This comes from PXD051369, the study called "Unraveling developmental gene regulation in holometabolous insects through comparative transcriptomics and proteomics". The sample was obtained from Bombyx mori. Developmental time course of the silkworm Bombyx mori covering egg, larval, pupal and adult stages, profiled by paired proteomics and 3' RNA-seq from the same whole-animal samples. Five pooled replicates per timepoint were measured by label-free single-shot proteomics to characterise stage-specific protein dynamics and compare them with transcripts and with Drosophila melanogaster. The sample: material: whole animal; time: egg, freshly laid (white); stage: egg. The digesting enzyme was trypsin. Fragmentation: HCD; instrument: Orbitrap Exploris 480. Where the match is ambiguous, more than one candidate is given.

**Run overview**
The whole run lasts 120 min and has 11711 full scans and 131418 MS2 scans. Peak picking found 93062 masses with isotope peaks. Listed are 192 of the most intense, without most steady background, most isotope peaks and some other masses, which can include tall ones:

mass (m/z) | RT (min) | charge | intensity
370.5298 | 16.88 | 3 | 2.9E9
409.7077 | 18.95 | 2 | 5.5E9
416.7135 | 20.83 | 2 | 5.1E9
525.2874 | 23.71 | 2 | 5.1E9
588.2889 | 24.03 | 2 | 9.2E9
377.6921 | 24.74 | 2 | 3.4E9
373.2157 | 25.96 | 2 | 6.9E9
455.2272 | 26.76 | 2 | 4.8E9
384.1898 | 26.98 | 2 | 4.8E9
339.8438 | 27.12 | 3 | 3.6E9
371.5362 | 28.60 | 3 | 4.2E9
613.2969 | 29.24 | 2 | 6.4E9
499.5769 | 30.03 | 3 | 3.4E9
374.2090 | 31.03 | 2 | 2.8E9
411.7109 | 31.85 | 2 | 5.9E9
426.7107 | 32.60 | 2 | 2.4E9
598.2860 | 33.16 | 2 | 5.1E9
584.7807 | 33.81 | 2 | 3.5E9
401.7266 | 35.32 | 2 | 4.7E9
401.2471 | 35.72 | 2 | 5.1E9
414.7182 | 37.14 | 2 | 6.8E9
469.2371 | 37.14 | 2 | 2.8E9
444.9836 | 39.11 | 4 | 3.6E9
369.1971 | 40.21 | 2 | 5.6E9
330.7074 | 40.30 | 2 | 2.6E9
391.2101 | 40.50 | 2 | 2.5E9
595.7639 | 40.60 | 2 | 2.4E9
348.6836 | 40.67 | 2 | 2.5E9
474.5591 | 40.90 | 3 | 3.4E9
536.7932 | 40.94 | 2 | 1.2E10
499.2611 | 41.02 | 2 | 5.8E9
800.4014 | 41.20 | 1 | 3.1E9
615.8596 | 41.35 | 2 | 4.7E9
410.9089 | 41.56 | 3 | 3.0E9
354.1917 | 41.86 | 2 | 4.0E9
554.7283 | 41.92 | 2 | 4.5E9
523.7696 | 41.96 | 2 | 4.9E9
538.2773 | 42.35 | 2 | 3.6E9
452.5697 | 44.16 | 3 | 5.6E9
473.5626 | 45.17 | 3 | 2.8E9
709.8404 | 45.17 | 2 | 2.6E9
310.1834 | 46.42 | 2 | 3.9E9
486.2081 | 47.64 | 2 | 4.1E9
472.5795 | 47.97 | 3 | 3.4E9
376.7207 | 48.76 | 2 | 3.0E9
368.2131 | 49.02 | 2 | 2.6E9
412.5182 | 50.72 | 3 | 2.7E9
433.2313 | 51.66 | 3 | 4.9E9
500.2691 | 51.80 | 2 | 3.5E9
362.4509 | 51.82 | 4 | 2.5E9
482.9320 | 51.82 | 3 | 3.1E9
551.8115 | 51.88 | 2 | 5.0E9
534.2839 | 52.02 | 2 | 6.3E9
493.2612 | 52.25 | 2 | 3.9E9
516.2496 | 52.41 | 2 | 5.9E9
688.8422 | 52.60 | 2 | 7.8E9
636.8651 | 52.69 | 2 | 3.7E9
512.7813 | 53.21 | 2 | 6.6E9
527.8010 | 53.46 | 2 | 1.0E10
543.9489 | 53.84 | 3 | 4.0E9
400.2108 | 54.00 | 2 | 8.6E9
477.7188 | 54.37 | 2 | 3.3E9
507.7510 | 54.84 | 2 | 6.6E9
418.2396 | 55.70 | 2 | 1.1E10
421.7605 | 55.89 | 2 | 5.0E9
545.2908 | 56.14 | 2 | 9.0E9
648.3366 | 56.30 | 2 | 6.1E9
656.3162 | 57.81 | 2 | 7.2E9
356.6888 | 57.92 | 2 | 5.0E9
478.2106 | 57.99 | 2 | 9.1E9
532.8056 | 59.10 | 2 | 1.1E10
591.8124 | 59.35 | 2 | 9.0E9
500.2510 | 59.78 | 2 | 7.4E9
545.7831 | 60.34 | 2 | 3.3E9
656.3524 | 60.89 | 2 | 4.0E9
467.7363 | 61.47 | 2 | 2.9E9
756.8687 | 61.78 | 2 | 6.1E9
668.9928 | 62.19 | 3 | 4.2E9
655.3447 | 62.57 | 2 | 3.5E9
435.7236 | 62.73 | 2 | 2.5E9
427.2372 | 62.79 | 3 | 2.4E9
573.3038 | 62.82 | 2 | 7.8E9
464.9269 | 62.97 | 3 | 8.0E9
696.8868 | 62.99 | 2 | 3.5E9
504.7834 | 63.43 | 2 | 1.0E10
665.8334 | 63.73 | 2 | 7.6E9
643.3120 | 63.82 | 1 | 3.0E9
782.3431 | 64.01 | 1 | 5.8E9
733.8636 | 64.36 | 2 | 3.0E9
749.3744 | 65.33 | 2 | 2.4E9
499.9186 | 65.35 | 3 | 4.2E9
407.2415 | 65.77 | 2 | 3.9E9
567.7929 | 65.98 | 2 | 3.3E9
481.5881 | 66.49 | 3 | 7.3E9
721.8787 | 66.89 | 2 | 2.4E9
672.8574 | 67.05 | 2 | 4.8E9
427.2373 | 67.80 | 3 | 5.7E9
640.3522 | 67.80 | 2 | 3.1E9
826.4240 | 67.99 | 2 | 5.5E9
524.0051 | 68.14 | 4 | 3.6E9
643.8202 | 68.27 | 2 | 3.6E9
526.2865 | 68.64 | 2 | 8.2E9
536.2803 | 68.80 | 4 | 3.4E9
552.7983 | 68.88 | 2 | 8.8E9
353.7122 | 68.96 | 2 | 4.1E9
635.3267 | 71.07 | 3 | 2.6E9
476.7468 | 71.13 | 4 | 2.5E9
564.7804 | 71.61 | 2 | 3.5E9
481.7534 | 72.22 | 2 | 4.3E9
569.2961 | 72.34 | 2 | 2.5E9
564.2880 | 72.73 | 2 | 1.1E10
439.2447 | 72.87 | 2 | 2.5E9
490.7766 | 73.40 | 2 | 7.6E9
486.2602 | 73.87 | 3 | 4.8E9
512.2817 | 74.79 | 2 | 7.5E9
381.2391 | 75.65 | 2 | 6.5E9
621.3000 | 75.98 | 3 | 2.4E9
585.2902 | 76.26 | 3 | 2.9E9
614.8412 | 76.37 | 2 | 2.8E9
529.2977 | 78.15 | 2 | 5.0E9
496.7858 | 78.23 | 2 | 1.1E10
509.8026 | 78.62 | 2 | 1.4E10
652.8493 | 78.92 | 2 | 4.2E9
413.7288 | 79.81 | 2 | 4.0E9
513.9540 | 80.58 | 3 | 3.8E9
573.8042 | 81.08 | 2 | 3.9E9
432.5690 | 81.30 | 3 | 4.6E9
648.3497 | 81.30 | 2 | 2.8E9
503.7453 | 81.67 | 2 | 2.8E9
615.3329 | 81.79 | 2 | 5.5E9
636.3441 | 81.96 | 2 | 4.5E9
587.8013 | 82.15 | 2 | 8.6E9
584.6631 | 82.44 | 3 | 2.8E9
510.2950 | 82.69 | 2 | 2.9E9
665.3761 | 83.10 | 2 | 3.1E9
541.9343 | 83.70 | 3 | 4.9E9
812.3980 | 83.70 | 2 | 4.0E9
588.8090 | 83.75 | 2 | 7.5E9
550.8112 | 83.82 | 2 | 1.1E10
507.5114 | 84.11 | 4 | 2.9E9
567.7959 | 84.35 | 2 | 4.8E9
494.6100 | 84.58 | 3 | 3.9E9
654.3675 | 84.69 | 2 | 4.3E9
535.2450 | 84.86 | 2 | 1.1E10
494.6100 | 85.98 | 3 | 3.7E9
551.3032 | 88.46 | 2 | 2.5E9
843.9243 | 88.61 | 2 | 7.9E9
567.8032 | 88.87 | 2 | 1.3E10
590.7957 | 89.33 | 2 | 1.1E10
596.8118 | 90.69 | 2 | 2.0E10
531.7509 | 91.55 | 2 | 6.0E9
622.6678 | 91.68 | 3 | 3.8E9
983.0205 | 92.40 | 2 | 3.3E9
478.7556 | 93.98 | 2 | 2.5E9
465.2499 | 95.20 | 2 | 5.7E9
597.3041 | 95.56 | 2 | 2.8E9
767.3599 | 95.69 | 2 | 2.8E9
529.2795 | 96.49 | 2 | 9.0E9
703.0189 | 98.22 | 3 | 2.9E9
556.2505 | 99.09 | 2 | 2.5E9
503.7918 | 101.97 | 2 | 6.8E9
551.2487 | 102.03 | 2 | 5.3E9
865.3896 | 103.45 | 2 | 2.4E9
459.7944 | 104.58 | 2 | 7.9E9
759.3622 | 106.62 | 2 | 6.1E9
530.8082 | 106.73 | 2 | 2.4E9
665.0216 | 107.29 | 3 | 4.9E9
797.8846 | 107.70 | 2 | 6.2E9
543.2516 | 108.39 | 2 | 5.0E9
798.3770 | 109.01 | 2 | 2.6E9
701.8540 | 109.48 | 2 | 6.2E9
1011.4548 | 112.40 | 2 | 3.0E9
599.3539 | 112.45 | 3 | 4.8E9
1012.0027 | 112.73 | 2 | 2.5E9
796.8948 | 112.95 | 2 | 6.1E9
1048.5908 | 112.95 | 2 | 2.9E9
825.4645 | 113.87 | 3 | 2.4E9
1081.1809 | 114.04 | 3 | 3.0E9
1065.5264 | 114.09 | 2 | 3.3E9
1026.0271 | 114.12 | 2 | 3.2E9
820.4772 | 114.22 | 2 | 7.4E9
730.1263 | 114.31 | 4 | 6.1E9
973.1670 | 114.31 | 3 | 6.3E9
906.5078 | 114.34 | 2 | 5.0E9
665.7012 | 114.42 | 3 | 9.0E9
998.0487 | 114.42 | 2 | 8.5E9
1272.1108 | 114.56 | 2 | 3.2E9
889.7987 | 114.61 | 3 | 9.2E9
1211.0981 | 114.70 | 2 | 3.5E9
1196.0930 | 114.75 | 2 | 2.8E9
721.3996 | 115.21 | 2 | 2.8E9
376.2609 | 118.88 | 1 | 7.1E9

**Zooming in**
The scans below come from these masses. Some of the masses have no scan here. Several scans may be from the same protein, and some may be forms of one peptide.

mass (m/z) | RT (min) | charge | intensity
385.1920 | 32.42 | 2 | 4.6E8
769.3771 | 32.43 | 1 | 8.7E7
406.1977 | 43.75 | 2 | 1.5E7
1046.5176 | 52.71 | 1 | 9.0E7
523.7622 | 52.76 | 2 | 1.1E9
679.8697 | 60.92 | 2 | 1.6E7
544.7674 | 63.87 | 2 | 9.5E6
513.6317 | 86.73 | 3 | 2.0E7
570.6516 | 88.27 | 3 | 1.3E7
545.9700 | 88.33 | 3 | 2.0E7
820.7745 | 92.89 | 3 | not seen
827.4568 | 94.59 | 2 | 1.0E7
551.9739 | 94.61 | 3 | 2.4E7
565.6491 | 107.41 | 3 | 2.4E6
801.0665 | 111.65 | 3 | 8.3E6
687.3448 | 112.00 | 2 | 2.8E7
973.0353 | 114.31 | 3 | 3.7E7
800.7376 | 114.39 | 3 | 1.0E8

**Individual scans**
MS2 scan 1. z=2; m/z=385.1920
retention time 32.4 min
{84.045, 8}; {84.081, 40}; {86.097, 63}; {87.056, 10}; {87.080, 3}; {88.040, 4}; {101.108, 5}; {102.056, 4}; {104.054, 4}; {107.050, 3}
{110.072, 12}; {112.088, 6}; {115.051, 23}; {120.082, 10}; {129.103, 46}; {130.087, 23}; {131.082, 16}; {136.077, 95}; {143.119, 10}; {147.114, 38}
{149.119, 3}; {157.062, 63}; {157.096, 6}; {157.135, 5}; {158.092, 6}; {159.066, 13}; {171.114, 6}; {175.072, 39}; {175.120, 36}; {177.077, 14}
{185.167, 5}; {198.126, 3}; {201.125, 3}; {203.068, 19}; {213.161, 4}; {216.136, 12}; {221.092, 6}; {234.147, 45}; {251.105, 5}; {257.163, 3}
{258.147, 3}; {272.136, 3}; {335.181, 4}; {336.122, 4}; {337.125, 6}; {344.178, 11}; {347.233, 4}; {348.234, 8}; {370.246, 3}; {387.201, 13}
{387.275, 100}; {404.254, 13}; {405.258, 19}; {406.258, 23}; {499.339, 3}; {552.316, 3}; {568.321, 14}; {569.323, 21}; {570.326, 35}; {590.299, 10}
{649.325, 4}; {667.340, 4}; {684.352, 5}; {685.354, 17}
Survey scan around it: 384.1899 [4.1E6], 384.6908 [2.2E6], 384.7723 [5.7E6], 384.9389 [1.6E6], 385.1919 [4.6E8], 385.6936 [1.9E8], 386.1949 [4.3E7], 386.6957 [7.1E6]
Fragment assignments:
immonium K-NH3	84.081
immonium L/I	86.097
immonium D	88.040
immonium K	101.108
y1-H2O	129.103
y1-NH3	130.087
immonium Y	136.077
y1	147.114
a2	175.072
b2	203.068
y2-H2O	216.136
y2	234.147
internal GLS	258.147
internal DYG	336.122
y3	347.233
y4	404.254
Candidate sequences:
  SDYGLSK | 0.95

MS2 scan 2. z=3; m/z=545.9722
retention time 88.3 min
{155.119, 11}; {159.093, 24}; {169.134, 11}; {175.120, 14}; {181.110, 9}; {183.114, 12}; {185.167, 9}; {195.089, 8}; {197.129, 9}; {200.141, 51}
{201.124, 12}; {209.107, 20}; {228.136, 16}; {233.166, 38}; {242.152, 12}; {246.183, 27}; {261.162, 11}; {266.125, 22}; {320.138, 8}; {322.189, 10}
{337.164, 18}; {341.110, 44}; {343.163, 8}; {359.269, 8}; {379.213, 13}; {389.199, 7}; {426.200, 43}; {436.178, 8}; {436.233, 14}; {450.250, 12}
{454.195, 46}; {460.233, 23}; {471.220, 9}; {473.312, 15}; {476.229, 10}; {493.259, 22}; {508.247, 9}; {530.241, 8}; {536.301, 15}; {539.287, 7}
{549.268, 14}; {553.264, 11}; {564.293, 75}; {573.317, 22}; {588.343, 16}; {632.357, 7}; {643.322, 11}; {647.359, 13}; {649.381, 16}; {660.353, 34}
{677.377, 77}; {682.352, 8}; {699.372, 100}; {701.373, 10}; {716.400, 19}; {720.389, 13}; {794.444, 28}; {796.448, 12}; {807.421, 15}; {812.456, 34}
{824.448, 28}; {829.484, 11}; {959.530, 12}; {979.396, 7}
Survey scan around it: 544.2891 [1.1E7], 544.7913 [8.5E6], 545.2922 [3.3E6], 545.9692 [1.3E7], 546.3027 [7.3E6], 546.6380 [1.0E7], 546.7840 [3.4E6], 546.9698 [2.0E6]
Fragment assignments:
internal AH-CO	181.110
internal HG	195.089
a2	200.141
internal AH	209.107
b2	228.136
internal LF-CO	233.166
internal GAL	242.152
y2	246.183
internal LF	261.162
internal AHG	266.125
internal IAH	322.189
internal AHGA	337.164
internal Q(-17.03)DN	341.110
internal DNL	343.163
y3	359.269
internal IAHG	379.213
b4	436.233
internal LQ(-17.03)DN	454.195
y4	473.312
b5-NH3	476.229
b5	493.259
a6	536.301
b6	564.293
y5	588.343
a7	649.381
b7-NH3	660.353
b7	677.377
y6-NH3	682.352
y6	699.372
y7-H2O	794.444
a8	796.448
b8-NH3	807.421
y7	812.456
b8	824.448
y8	959.530
Candidate sequences:
  NIAHGALFLQ(-17.03)DNLVK | 0.70

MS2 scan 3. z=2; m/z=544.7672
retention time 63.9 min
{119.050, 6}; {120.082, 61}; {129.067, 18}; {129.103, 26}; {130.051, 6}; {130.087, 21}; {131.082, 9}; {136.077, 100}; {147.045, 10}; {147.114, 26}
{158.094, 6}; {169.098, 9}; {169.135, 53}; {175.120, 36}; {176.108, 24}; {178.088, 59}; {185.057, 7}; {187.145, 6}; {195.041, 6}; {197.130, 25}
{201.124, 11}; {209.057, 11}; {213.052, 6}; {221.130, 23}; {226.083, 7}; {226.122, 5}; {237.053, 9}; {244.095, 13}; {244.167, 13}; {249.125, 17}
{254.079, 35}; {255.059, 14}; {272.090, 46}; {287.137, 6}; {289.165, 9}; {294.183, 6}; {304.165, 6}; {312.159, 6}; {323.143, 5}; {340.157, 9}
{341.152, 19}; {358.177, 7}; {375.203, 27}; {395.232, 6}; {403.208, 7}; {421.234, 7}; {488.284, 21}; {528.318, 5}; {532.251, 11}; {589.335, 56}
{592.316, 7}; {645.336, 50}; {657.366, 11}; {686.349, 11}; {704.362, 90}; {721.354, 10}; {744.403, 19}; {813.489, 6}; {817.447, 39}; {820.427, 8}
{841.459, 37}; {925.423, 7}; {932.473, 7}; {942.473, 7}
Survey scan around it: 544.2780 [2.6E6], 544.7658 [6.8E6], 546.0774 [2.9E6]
Fragment assignments:
a1	129.067
y1-NH3	158.094
y1	175.120
a2	244.095
b2-H2O	254.079
b2-NH3	255.059
b2	272.090
y2-NH3	287.137
y2	304.165
y3-NH3	358.177
y3	375.203
y4	488.284
y5	589.335
y6-H2O	686.349
y6	704.362
y7	817.447
y8	932.473
Candidate sequences:
  (+42.01)-NDLDTLAER | 0.85

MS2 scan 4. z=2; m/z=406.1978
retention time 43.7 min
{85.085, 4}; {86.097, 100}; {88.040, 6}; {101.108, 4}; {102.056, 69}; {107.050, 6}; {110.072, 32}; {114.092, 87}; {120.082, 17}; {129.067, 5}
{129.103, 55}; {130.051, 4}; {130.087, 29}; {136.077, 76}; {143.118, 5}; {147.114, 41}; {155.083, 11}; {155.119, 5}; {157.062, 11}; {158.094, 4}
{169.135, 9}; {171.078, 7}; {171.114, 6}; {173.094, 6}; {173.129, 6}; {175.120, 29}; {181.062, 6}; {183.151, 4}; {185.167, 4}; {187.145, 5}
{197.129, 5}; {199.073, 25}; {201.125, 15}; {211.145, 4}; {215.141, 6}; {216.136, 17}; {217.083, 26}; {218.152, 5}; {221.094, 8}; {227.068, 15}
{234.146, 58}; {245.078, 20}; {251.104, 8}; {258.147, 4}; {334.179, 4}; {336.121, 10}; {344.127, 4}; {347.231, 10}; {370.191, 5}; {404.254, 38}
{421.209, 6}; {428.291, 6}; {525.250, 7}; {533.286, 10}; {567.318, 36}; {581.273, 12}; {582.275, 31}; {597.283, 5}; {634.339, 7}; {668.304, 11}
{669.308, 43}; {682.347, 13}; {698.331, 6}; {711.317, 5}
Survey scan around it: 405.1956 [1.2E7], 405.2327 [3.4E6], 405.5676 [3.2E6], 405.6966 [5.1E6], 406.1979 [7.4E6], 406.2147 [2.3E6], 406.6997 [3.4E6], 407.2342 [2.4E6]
Relative to scan 1, the neutral mass is about 42.01 Da heavier. Recurring here: that scan's y1, y2, y3 and y4. Shifted by that mass: scan 1's b2 to 245.078.
Fragment assignments:
immonium L/I	86.097
immonium D	88.040
immonium K	101.108
a1	102.056
y1-H2O	129.103
b1	130.051
y1-NH3	130.087
immonium Y	136.077
internal GL-CO	143.118
y1	147.114
internal GL	171.114
internal LS-CO	173.129
internal LS	201.125
y2-H2O	216.136
a2	217.083
internal YG	221.094
b2-H2O	227.068
y2	234.146
b2	245.078
internal GLS	258.147
internal YGL	334.179
internal DYG	336.121
y3	347.231
y4	404.254
internal YGLS	421.209
y5	567.318
y6	682.347
Candidate sequences:
  (+42.01)-SDYGLSK | 0.90

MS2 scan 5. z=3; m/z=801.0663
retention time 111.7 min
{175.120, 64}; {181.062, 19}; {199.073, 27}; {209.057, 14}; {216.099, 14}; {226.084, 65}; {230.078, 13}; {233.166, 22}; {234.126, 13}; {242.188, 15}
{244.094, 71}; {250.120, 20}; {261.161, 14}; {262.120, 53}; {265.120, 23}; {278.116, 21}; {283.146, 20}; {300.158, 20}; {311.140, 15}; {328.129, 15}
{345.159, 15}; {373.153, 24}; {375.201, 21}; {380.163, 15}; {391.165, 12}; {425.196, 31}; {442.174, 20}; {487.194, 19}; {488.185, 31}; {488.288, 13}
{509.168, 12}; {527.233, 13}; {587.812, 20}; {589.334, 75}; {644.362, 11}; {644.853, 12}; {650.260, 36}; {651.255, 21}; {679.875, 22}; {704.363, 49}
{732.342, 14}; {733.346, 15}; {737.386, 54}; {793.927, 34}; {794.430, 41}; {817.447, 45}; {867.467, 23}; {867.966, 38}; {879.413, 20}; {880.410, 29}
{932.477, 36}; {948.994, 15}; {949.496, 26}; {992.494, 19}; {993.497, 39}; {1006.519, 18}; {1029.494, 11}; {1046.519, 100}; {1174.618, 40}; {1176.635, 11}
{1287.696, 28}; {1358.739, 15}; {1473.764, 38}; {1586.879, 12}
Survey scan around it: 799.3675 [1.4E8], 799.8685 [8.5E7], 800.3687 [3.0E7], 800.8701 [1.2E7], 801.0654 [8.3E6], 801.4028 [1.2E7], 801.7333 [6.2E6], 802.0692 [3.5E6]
Against scan 3, this peptide measures about 1312.66 Da heavier. Shared peaks include that scan's y1, y3, y4, y5, y6, y7 and y8.
Fragment assignments:
y1	175.120
a2	216.099
b2-H2O	226.084
internal ND	230.078
internal FL-CO	233.166
internal NF-CO	234.126
internal LK	242.188
b2	244.094
internal NY-CO	250.120
internal FL	261.161
internal NF	262.120
internal NY	278.116
internal YF-CO	283.146
internal LN(+0.98)A	300.158
internal YF	311.140
b3-H2O	373.153
y3	375.201
b3	391.165
b4-H2O	487.194
b4-NH3	488.185
y4	488.288
y10²⁺	587.812
y5	589.334
b5-H2O	650.260
y12²⁺	679.875
y6	704.363
y13²⁺	737.386
y14²⁺	793.927
y14²⁺ isotope	794.430
y7	817.447
y15²⁺	867.467
y15²⁺ isotope	867.966
y8	932.477
y16²⁺	948.994
y16²⁺ isotope	949.496
y9-NH3	1029.494
y9	1046.519
y10	1174.618
y11	1287.696
y12	1358.739
y13	1473.764
Candidate sequences:
  ENFNYFLN(+0.98)ALKNDLDTLAER | 0.99

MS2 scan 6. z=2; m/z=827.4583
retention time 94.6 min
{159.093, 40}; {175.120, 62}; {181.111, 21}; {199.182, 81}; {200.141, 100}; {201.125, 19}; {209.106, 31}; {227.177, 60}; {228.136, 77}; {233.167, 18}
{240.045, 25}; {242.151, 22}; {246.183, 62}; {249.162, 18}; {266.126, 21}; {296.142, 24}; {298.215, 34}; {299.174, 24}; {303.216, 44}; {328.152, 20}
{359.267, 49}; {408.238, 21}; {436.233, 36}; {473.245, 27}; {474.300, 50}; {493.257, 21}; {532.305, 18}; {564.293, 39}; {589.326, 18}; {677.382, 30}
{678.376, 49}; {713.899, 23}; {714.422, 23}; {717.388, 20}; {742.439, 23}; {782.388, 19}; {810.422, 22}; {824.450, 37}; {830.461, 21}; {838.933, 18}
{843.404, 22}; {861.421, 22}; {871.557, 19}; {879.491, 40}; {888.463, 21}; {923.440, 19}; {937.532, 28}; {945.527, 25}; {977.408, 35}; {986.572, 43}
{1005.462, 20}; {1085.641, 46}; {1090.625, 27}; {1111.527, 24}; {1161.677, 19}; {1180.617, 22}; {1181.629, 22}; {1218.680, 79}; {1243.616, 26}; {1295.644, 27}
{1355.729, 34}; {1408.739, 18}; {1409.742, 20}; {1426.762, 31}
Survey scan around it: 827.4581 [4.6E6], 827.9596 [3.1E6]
Fragment assignments:
internal AH-CO	181.111
a2	200.141
internal AH	209.106
b2	228.136
internal LQ	242.151
y2	246.183
internal AHG	266.126
b3	299.174
y3	359.267
a4	408.238
b4	436.233
y4	474.300
b5	493.257
b6	564.293
y5	589.326
b7	677.382
y12²⁺	678.376
y13²⁺	713.899
y6	717.388
b8	824.450
y7	830.461
b9	937.532
y9	1090.625
y10	1161.677
b11	1180.617
b11 isotope	1181.629
y11	1218.680
b12	1295.644
y12	1355.729
b13	1408.739
y13-NH3	1409.742
y13	1426.762
Candidate sequences:
  NIAHGALFLQDN(+0.98)LVK | 0.99

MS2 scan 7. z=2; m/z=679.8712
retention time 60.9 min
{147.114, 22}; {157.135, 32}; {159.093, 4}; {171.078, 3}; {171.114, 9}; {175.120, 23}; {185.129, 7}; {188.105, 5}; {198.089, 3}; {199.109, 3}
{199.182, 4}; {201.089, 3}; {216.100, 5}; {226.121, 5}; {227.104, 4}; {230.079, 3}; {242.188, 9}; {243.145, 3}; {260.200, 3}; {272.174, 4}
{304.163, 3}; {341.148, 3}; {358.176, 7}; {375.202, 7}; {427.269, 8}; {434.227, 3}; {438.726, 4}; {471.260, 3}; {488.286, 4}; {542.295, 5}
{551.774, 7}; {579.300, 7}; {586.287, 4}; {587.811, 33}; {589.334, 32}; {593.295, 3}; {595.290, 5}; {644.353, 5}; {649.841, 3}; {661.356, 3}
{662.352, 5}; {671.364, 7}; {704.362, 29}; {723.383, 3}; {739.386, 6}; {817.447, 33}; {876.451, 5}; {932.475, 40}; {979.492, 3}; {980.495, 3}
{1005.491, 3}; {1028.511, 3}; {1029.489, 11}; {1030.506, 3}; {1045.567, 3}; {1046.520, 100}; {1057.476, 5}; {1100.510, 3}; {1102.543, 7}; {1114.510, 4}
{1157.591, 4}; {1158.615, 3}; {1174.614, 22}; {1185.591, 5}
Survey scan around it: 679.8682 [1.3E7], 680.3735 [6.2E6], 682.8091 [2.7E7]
Relative to scan 3, the neutral mass is about 270.21 Da heavier. Recurring here: scan 3's y1, y2, y3, y4, y5, y6, y7 and y8. Moved by the same mass: scan 3's b2 to 542.295 (b5 here).
Fragment assignments:
a2	157.135
y1	175.120
b2	185.129
internal AE	201.089
internal ND	230.079
internal LK	242.188
internal KN	243.145
y2	304.163
y3-NH3	358.176
y3	375.202
b4	427.269
y4-NH3	471.260
y4	488.286
b5	542.295
y10-NH3²⁺	579.300
y10²⁺	587.811
y5	589.334
y11²⁺	644.353
precursor-NH3²⁺	671.364
y6	704.362
y7	817.447
y8	932.475
y9-H2O	1028.511
y9-NH3	1029.489
y9	1046.520
y10-NH3	1157.591
y10	1174.614
Candidate sequences:
  ALKNDLDTLAER | 0.99

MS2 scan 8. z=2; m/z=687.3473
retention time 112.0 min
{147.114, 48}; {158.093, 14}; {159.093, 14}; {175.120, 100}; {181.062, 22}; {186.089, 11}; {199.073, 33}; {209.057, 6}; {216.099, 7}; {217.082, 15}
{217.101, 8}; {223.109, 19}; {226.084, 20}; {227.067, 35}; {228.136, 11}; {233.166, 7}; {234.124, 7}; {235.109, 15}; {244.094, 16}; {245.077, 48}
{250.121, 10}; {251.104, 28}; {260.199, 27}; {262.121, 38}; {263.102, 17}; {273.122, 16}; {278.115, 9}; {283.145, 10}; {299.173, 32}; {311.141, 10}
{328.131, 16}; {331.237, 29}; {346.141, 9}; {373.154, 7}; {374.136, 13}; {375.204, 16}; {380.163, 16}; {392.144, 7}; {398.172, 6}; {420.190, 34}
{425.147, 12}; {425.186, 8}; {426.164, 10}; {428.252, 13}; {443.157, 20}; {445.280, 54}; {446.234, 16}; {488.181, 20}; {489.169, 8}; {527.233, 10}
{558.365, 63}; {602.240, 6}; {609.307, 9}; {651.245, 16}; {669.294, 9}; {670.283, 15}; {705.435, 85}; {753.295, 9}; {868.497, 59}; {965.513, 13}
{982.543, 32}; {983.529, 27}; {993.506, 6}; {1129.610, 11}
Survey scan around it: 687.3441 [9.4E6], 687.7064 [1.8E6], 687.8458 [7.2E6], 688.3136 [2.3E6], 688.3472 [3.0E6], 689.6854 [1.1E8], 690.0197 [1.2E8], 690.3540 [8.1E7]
Fragment assignments:
y1	147.114
internal NA-CO	158.093
internal NA	186.089
a2	217.082
b2-H2O	227.067
internal LN	228.136
internal FN-CO	234.124
internal N(+0.98)F-CO	235.109
b2	245.077
internal NY-CO	250.121
y2	260.199
internal FN	262.121
internal N(+0.98)F	263.102
internal NY	278.115
internal YF-CO	283.145
internal LNA	299.173
internal YF	311.141
y3	331.237
b3-H2O	374.136
internal FLN	375.204
b3	392.144
internal FNY	425.186
y4-NH3	428.252
y4	445.280
b4-H2O	488.181
b4-NH3	489.169
y5	558.365
b5-H2O	651.245
y6	705.435
y7	868.497
y8-NH3	965.513
y8	982.543
y9	1129.610
Candidate sequences:
  EN(+0.98)FNYFLNALK | 0.90
  ENFN(+0.98)YFLNALK | 0.05
Too few site-determining ions to place the modification firmly.

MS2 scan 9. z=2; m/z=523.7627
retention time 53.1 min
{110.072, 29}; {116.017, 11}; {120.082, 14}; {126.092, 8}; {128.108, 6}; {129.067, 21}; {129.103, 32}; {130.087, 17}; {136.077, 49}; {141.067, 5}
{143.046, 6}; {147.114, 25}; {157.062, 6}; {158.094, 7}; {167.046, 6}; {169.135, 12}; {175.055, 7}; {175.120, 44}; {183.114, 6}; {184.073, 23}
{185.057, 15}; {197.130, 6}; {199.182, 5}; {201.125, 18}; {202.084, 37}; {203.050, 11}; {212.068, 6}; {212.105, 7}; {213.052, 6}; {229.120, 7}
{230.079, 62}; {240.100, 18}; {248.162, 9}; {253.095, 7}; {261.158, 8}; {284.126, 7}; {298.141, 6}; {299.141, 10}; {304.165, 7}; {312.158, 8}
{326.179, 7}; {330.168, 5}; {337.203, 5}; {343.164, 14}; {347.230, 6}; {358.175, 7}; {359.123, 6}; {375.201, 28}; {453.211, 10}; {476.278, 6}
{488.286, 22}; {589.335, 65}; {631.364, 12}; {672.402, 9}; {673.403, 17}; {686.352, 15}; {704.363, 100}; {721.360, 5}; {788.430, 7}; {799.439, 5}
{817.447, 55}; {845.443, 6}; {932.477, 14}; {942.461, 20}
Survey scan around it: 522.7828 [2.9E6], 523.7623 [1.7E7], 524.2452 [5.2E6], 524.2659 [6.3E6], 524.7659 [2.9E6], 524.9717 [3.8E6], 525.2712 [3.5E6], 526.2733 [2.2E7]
Relative to scan 3, this peptide measures about 42.01 Da lighter. Recurring here: that scan's y1, y2, y3, y4, y5, y6, y7 and y8. Moved by the same mass: that scan's b2 to 230.079.
Fragment assignments:
y1-NH3	158.094
y1	175.120
internal DL-CO	201.125
a2	202.084
b2-H2O	212.068
b2-NH3	213.052
internal DL	229.120
b2	230.079
y2	304.165
internal LDT-H2O	312.158
internal LDT	330.168
b3	343.164
y3-NH3	358.175
y3	375.201
y4	488.286
y5	589.335
y6-H2O	686.352
y6	704.363
y7-H2O	799.439
y7	817.447
y8	932.477
Candidate sequences:
  NDLDTLAER | 0.99

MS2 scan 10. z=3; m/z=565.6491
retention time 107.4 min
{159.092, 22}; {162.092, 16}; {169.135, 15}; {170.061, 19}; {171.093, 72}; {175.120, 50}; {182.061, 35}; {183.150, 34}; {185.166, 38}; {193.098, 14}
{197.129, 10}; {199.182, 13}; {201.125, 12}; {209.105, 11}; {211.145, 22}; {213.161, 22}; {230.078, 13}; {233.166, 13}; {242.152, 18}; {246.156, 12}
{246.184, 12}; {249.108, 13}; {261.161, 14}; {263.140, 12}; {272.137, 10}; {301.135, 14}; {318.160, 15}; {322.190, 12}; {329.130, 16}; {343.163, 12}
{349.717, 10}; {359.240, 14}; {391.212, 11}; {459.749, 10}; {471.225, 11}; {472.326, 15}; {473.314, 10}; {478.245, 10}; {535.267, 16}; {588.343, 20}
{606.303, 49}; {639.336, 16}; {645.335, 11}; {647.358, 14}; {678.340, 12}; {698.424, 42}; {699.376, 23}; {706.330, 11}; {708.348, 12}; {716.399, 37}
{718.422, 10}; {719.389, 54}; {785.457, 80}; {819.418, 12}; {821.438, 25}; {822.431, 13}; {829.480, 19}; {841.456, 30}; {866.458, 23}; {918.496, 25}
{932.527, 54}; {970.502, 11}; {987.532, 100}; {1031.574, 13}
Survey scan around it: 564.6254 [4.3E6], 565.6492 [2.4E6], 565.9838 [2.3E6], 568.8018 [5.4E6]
Fragment assignments:
a2	242.152
y2	246.184
internal IAH	322.190
internal DNL	343.163
internal LQDN	471.225
y4	473.314
b4	478.245
b5	535.267
y5	588.343
b6	606.303
y6-NH3	699.376
y6	716.399
b7	719.389
y7	829.480
b8	866.458
Candidate sequences:
  (+42.01)-NIAHGALFLQDNLVK | 0.85

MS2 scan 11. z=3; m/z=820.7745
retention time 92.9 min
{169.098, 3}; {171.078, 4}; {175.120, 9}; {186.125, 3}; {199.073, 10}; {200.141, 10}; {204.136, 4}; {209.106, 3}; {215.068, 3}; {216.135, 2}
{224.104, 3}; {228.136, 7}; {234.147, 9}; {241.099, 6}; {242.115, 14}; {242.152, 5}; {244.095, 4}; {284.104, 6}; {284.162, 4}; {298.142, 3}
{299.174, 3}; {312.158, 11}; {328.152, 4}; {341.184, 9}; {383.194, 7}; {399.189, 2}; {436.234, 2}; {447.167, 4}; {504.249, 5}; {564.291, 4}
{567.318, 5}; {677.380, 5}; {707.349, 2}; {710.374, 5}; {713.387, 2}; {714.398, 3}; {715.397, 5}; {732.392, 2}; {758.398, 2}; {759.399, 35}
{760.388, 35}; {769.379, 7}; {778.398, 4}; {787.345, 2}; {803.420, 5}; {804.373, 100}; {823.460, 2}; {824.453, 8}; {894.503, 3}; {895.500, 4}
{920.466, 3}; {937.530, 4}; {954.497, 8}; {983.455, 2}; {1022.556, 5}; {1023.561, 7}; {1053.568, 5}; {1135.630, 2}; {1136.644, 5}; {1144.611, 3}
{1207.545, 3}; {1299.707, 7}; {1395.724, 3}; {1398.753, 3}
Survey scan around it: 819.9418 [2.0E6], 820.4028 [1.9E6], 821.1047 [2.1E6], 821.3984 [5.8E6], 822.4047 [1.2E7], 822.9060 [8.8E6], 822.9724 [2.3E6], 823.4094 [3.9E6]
Compared with scan 6, this peptide measures about 806.40 Da heavier. Shared peaks include scan 6's b2, b3, b4, b6, b7, b8 and b9. Moved by the same mass: that scan's y5 to 1395.724 (y12 here).
Fragment assignments:
a2	200.141
y2-H2O	216.135
b2	228.136
y2	234.147
y5²⁺	284.162
b3	299.174
b4	436.234
b6	564.291
y5	567.318
b7	677.380
y7	769.379
b8	824.453
b9	937.530
y8	954.497
y9	1053.568
y12	1395.724
Candidate sequences:
  NIAHGALFLQDNLVK(+57.02)SDYGLSK | 0.90

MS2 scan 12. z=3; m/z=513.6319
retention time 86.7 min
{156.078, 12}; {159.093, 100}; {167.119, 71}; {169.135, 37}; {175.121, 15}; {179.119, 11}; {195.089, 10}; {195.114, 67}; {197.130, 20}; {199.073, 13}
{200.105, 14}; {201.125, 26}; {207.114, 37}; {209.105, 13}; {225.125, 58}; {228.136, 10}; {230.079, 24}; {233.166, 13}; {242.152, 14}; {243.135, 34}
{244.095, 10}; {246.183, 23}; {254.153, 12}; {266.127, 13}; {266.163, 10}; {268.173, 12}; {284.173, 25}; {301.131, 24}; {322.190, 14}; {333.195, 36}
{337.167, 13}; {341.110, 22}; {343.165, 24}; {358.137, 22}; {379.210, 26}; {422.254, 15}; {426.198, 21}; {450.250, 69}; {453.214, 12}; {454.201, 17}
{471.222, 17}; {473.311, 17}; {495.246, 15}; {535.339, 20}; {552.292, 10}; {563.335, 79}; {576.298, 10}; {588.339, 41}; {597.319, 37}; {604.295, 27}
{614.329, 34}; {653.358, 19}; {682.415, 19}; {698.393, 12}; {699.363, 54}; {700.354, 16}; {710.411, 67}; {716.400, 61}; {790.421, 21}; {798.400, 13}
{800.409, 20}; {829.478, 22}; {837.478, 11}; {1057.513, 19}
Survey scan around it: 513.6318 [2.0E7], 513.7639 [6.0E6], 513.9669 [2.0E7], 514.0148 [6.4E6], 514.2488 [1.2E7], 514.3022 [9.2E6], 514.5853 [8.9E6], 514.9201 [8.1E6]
Against scan 10, the neutral mass is about 156.05 Da lighter. The peaks in common include that scan's y2, y4, y5, y6 and y7. Moved by the same mass: scan 10's b4 to 322.190 (b3 here), b5 to 379.210 (b4 here), b6 to 450.250 (b5 here), b7 to 563.335 (b6 here).
Fragment assignments:
b2-H2O	167.119
internal GAL	242.152
y2	246.183
internal AHG	266.127
b3	322.190
internal AHGA	337.167
internal DNL	343.165
internal QDN	358.137
b4	379.210
a5	422.254
b5	450.250
internal LQDN	471.222
y4	473.311
a6	535.339
b6	563.335
y5	588.339
y6-H2O	698.393
y6	716.400
y7	829.478
Candidate sequences:
  IAHGALFLQDNLVK | 0.99

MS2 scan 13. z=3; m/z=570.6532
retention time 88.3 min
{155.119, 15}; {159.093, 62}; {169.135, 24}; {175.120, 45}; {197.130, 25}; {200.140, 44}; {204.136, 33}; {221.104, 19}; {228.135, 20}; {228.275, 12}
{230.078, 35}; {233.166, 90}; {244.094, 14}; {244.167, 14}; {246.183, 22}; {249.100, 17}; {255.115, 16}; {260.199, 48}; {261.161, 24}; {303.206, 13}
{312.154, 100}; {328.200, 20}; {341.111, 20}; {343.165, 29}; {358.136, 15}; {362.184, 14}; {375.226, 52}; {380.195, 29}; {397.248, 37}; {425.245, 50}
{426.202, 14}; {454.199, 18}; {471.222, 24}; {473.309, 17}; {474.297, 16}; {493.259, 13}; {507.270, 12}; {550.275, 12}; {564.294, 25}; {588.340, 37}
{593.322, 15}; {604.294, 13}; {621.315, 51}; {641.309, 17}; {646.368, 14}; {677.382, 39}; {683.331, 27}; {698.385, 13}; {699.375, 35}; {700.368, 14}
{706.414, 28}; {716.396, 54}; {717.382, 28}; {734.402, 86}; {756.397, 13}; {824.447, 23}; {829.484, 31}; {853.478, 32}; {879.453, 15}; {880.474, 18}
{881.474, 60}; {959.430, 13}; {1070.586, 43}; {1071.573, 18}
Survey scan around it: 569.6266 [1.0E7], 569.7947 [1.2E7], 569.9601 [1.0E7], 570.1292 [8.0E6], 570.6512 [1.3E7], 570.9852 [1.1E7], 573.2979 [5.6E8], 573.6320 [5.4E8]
Relative to scan 10, the neutral mass is about 15.01 Da heavier. The peaks in common include that scan's y2, y4, y5, y6 and y7. Shifted by that mass: that scan's b4 to 493.259, b5 to 550.275, b6 to 621.315, b7 to 734.402, b8 to 881.474.
Fragment assignments:
a2	200.140
b2	228.135
y2	246.183
internal DNL	343.165
internal QDN	358.136
internal LQDN	471.222
y4	473.309
b4	493.259
b5	550.275
y5	588.340
a6	593.322
b6-NH3	604.294
b6	621.315
y6-H2O	698.385
y6-NH3	699.375
y6	716.396
b7-NH3	717.382
b7	734.402
y7	829.484
a8	853.478
b8	881.474
Candidate sequences:
  NIAH(+57.02)GALFLQDNLVK | 0.65
  (+57.02)-NIAHGALFLQDNLVK | 0.05
Too few site-determining ions to place the modification firmly.

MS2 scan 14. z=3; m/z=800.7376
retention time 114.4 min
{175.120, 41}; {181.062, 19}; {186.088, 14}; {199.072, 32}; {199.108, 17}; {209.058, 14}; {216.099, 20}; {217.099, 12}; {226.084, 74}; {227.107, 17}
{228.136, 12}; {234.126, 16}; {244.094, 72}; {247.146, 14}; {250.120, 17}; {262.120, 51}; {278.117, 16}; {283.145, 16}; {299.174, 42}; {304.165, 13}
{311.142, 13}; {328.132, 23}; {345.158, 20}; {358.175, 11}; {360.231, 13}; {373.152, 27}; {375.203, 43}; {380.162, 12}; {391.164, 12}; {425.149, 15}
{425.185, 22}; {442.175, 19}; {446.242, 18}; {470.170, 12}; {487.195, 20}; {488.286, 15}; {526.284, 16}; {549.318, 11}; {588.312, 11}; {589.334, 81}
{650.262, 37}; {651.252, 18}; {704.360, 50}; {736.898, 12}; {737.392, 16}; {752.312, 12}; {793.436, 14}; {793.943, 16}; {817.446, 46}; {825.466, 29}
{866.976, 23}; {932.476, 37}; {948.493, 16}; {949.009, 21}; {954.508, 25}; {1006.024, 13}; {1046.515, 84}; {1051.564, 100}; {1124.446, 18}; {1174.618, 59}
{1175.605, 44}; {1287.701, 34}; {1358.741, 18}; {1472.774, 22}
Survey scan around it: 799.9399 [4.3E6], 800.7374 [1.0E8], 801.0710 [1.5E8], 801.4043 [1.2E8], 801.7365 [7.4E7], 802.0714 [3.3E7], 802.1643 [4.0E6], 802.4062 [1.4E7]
Against scan 5, this peptide measures about 0.99 Da lighter. The peaks in common include that scan's y5, y6, y7, y8, y9, y10, y11 and y12. Moved by the same mass, divided by the ion's charge: scan 5's y13 to 1472.774, y13²⁺ to 736.898, y14²⁺ to 793.436, y15²⁺ to 866.976, y16²⁺ to 948.493.
Fragment assignments:
y1	175.120
internal NA	186.088
a2	216.099
b2-H2O	226.084
internal LN	228.136
internal NF-CO	234.126
b2	244.094
internal NY-CO	250.120
internal NF	262.120
internal NY	278.117
internal YF-CO	283.145
internal LNA	299.174
y2	304.165
internal YF	311.142
y3-NH3	358.175
b3-H2O	373.152
y3	375.203
b3	391.164
internal FNY	425.185
internal FLNA	446.242
b4-H2O	487.195
y4	488.286
y5	589.334
b5-H2O	650.262
b5-NH3	651.252
y6	704.360
y13²⁺	736.898
y14²⁺	793.436
y14²⁺ isotope	793.943
y7	817.446
y15²⁺	866.976
y8	932.476
y16²⁺	948.493
y9	1046.515
y10	1174.618
y11	1287.701
y12	1358.741
y13	1472.774
Candidate sequences:
  ENFNYFLNALKNDLDTLAER | 0.99

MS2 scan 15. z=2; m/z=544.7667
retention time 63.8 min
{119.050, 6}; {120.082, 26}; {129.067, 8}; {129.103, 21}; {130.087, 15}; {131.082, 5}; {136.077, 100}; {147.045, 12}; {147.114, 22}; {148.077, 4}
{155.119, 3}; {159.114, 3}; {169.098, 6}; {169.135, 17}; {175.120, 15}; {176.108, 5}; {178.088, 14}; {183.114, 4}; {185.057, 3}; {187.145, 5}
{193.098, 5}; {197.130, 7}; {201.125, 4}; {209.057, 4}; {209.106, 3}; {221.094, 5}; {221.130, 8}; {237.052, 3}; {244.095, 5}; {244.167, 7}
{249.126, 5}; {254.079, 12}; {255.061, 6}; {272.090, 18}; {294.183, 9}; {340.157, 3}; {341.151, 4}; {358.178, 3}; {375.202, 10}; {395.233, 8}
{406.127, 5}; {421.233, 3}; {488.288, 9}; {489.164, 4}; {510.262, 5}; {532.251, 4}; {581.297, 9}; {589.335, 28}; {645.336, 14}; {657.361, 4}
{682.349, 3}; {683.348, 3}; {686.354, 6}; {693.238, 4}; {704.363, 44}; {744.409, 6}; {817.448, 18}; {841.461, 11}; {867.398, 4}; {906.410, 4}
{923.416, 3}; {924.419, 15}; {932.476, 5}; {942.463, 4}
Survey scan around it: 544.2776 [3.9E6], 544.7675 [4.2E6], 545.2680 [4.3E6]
Same precursor as scan 3 and at about the same time. Shared peaks include that scan's b2, y1, y3, y4, y5, y6, y7 and y8.
Fragment assignments:
a1	129.067
y1	175.120
a2	244.095
b2-H2O	254.079
b2-NH3	255.061
b2	272.090
y3-NH3	358.178
y3	375.202
y4	488.288
y5	589.335
y6-H2O	686.354
y6	704.363
y7	817.448
y8	932.476
Candidate sequences:
  (+42.01)-NDLDTLAER | 0.85

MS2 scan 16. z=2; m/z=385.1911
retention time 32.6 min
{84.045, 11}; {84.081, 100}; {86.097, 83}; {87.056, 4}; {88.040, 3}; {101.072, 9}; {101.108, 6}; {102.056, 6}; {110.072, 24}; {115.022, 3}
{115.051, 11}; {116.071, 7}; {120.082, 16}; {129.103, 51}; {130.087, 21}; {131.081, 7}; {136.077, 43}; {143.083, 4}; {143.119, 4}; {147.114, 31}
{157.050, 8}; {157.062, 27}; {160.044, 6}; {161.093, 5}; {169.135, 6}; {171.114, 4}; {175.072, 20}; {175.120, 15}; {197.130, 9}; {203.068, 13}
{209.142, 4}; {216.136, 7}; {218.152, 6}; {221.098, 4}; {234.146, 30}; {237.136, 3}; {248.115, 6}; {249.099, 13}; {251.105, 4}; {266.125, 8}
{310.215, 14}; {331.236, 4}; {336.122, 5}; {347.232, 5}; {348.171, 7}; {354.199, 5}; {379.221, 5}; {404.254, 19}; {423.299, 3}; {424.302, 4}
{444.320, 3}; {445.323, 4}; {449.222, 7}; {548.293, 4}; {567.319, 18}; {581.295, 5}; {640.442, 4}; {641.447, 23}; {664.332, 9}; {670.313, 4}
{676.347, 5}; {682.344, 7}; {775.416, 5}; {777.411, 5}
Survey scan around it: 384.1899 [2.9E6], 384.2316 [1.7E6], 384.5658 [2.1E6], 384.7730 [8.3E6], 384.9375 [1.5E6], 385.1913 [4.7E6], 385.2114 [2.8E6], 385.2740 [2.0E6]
Same precursor as scan 1 and at about the same time. Shared peaks include scan 1's b2, y1, y2, y3 and y4.
Fragment assignments:
immonium K-NH3	84.081
immonium L/I	86.097
immonium D	88.040
immonium K	101.108
y1-H2O	129.103
y1-NH3	130.087
immonium Y	136.077
y1	147.114
a2	175.072
b2	203.068
y2-H2O	216.136
y2	234.146
internal DYG	336.122
y3	347.232
y4	404.254
y5	567.319
y6-H2O	664.332
y6	682.344
Candidate sequences:
  SDYGLSK | 0.99

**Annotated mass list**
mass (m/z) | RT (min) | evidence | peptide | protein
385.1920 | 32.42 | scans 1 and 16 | SDYGLSK | Apolipophorins (A0A8R2AKU9)
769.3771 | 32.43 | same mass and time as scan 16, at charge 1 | SDYGLSK | Apolipophorins (A0A8R2AKU9)
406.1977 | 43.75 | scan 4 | (+42.01)-SDYGLSK | Apolipophorins (A0A8R2AKU9)
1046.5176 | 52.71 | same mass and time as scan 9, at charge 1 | NDLDTLAER | Apolipophorins (A0A8R2AKU9)
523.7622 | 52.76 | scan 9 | NDLDTLAER | Apolipophorins (A0A8R2AKU9)
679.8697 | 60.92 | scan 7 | ALKNDLDTLAER | Apolipophorins (A0A8R2AKU9)
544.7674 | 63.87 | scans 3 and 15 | (+42.01)-NDLDTLAER | Apolipophorins (A0A8R2AKU9)
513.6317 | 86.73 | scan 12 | IAHGALFLQDNLVK | Apolipophorins (A0A8R2AKU9)
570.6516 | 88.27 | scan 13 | NIAH(+57.02)GALFLQDNLVK (uncertain) | Apolipophorins (A0A8R2AKU9), if the peptide is right
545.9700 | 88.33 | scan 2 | NIAHGALFLQ(-17.03)DNLVK (uncertain) | Apolipophorins (A0A8R2AKU9), if the peptide is right
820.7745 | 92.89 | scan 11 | NIAHGALFLQDNLVK(+57.02)SDYGLSK | Apolipophorins (A0A8R2AKU9)
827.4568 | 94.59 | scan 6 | NIAHGALFLQDN(+0.98)LVK | Apolipophorins (A0A8R2AKU9)
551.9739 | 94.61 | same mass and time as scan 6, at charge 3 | NIAHGALFLQDN(+0.98)LVK | Apolipophorins (A0A8R2AKU9)
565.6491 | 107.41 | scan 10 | (+42.01)-NIAHGALFLQDNLVK | Apolipophorins (A0A8R2AKU9)
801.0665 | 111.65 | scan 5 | ENFNYFLN(+0.98)ALKNDLDTLAER | Apolipophorins (A0A8R2AKU9)
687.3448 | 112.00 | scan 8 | EN(+0.98)FNYFLNALK (site uncertain) | Apolipophorins (A0A8R2AKU9)
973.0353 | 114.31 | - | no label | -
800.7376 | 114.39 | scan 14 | ENFNYFLNALKNDLDTLAER | Apolipophorins (A0A8R2AKU9)

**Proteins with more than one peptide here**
- Scans 1, 3, 4, 5, 6, 7, 8, 9, 10, 11, 12, 14, 15 and 16: 8 peptides of Apolipophorins (A0A8R2AKU9). These scans cover residues 2358-2399 of its 3314 residues. Scans 2 and 13 may belong here too.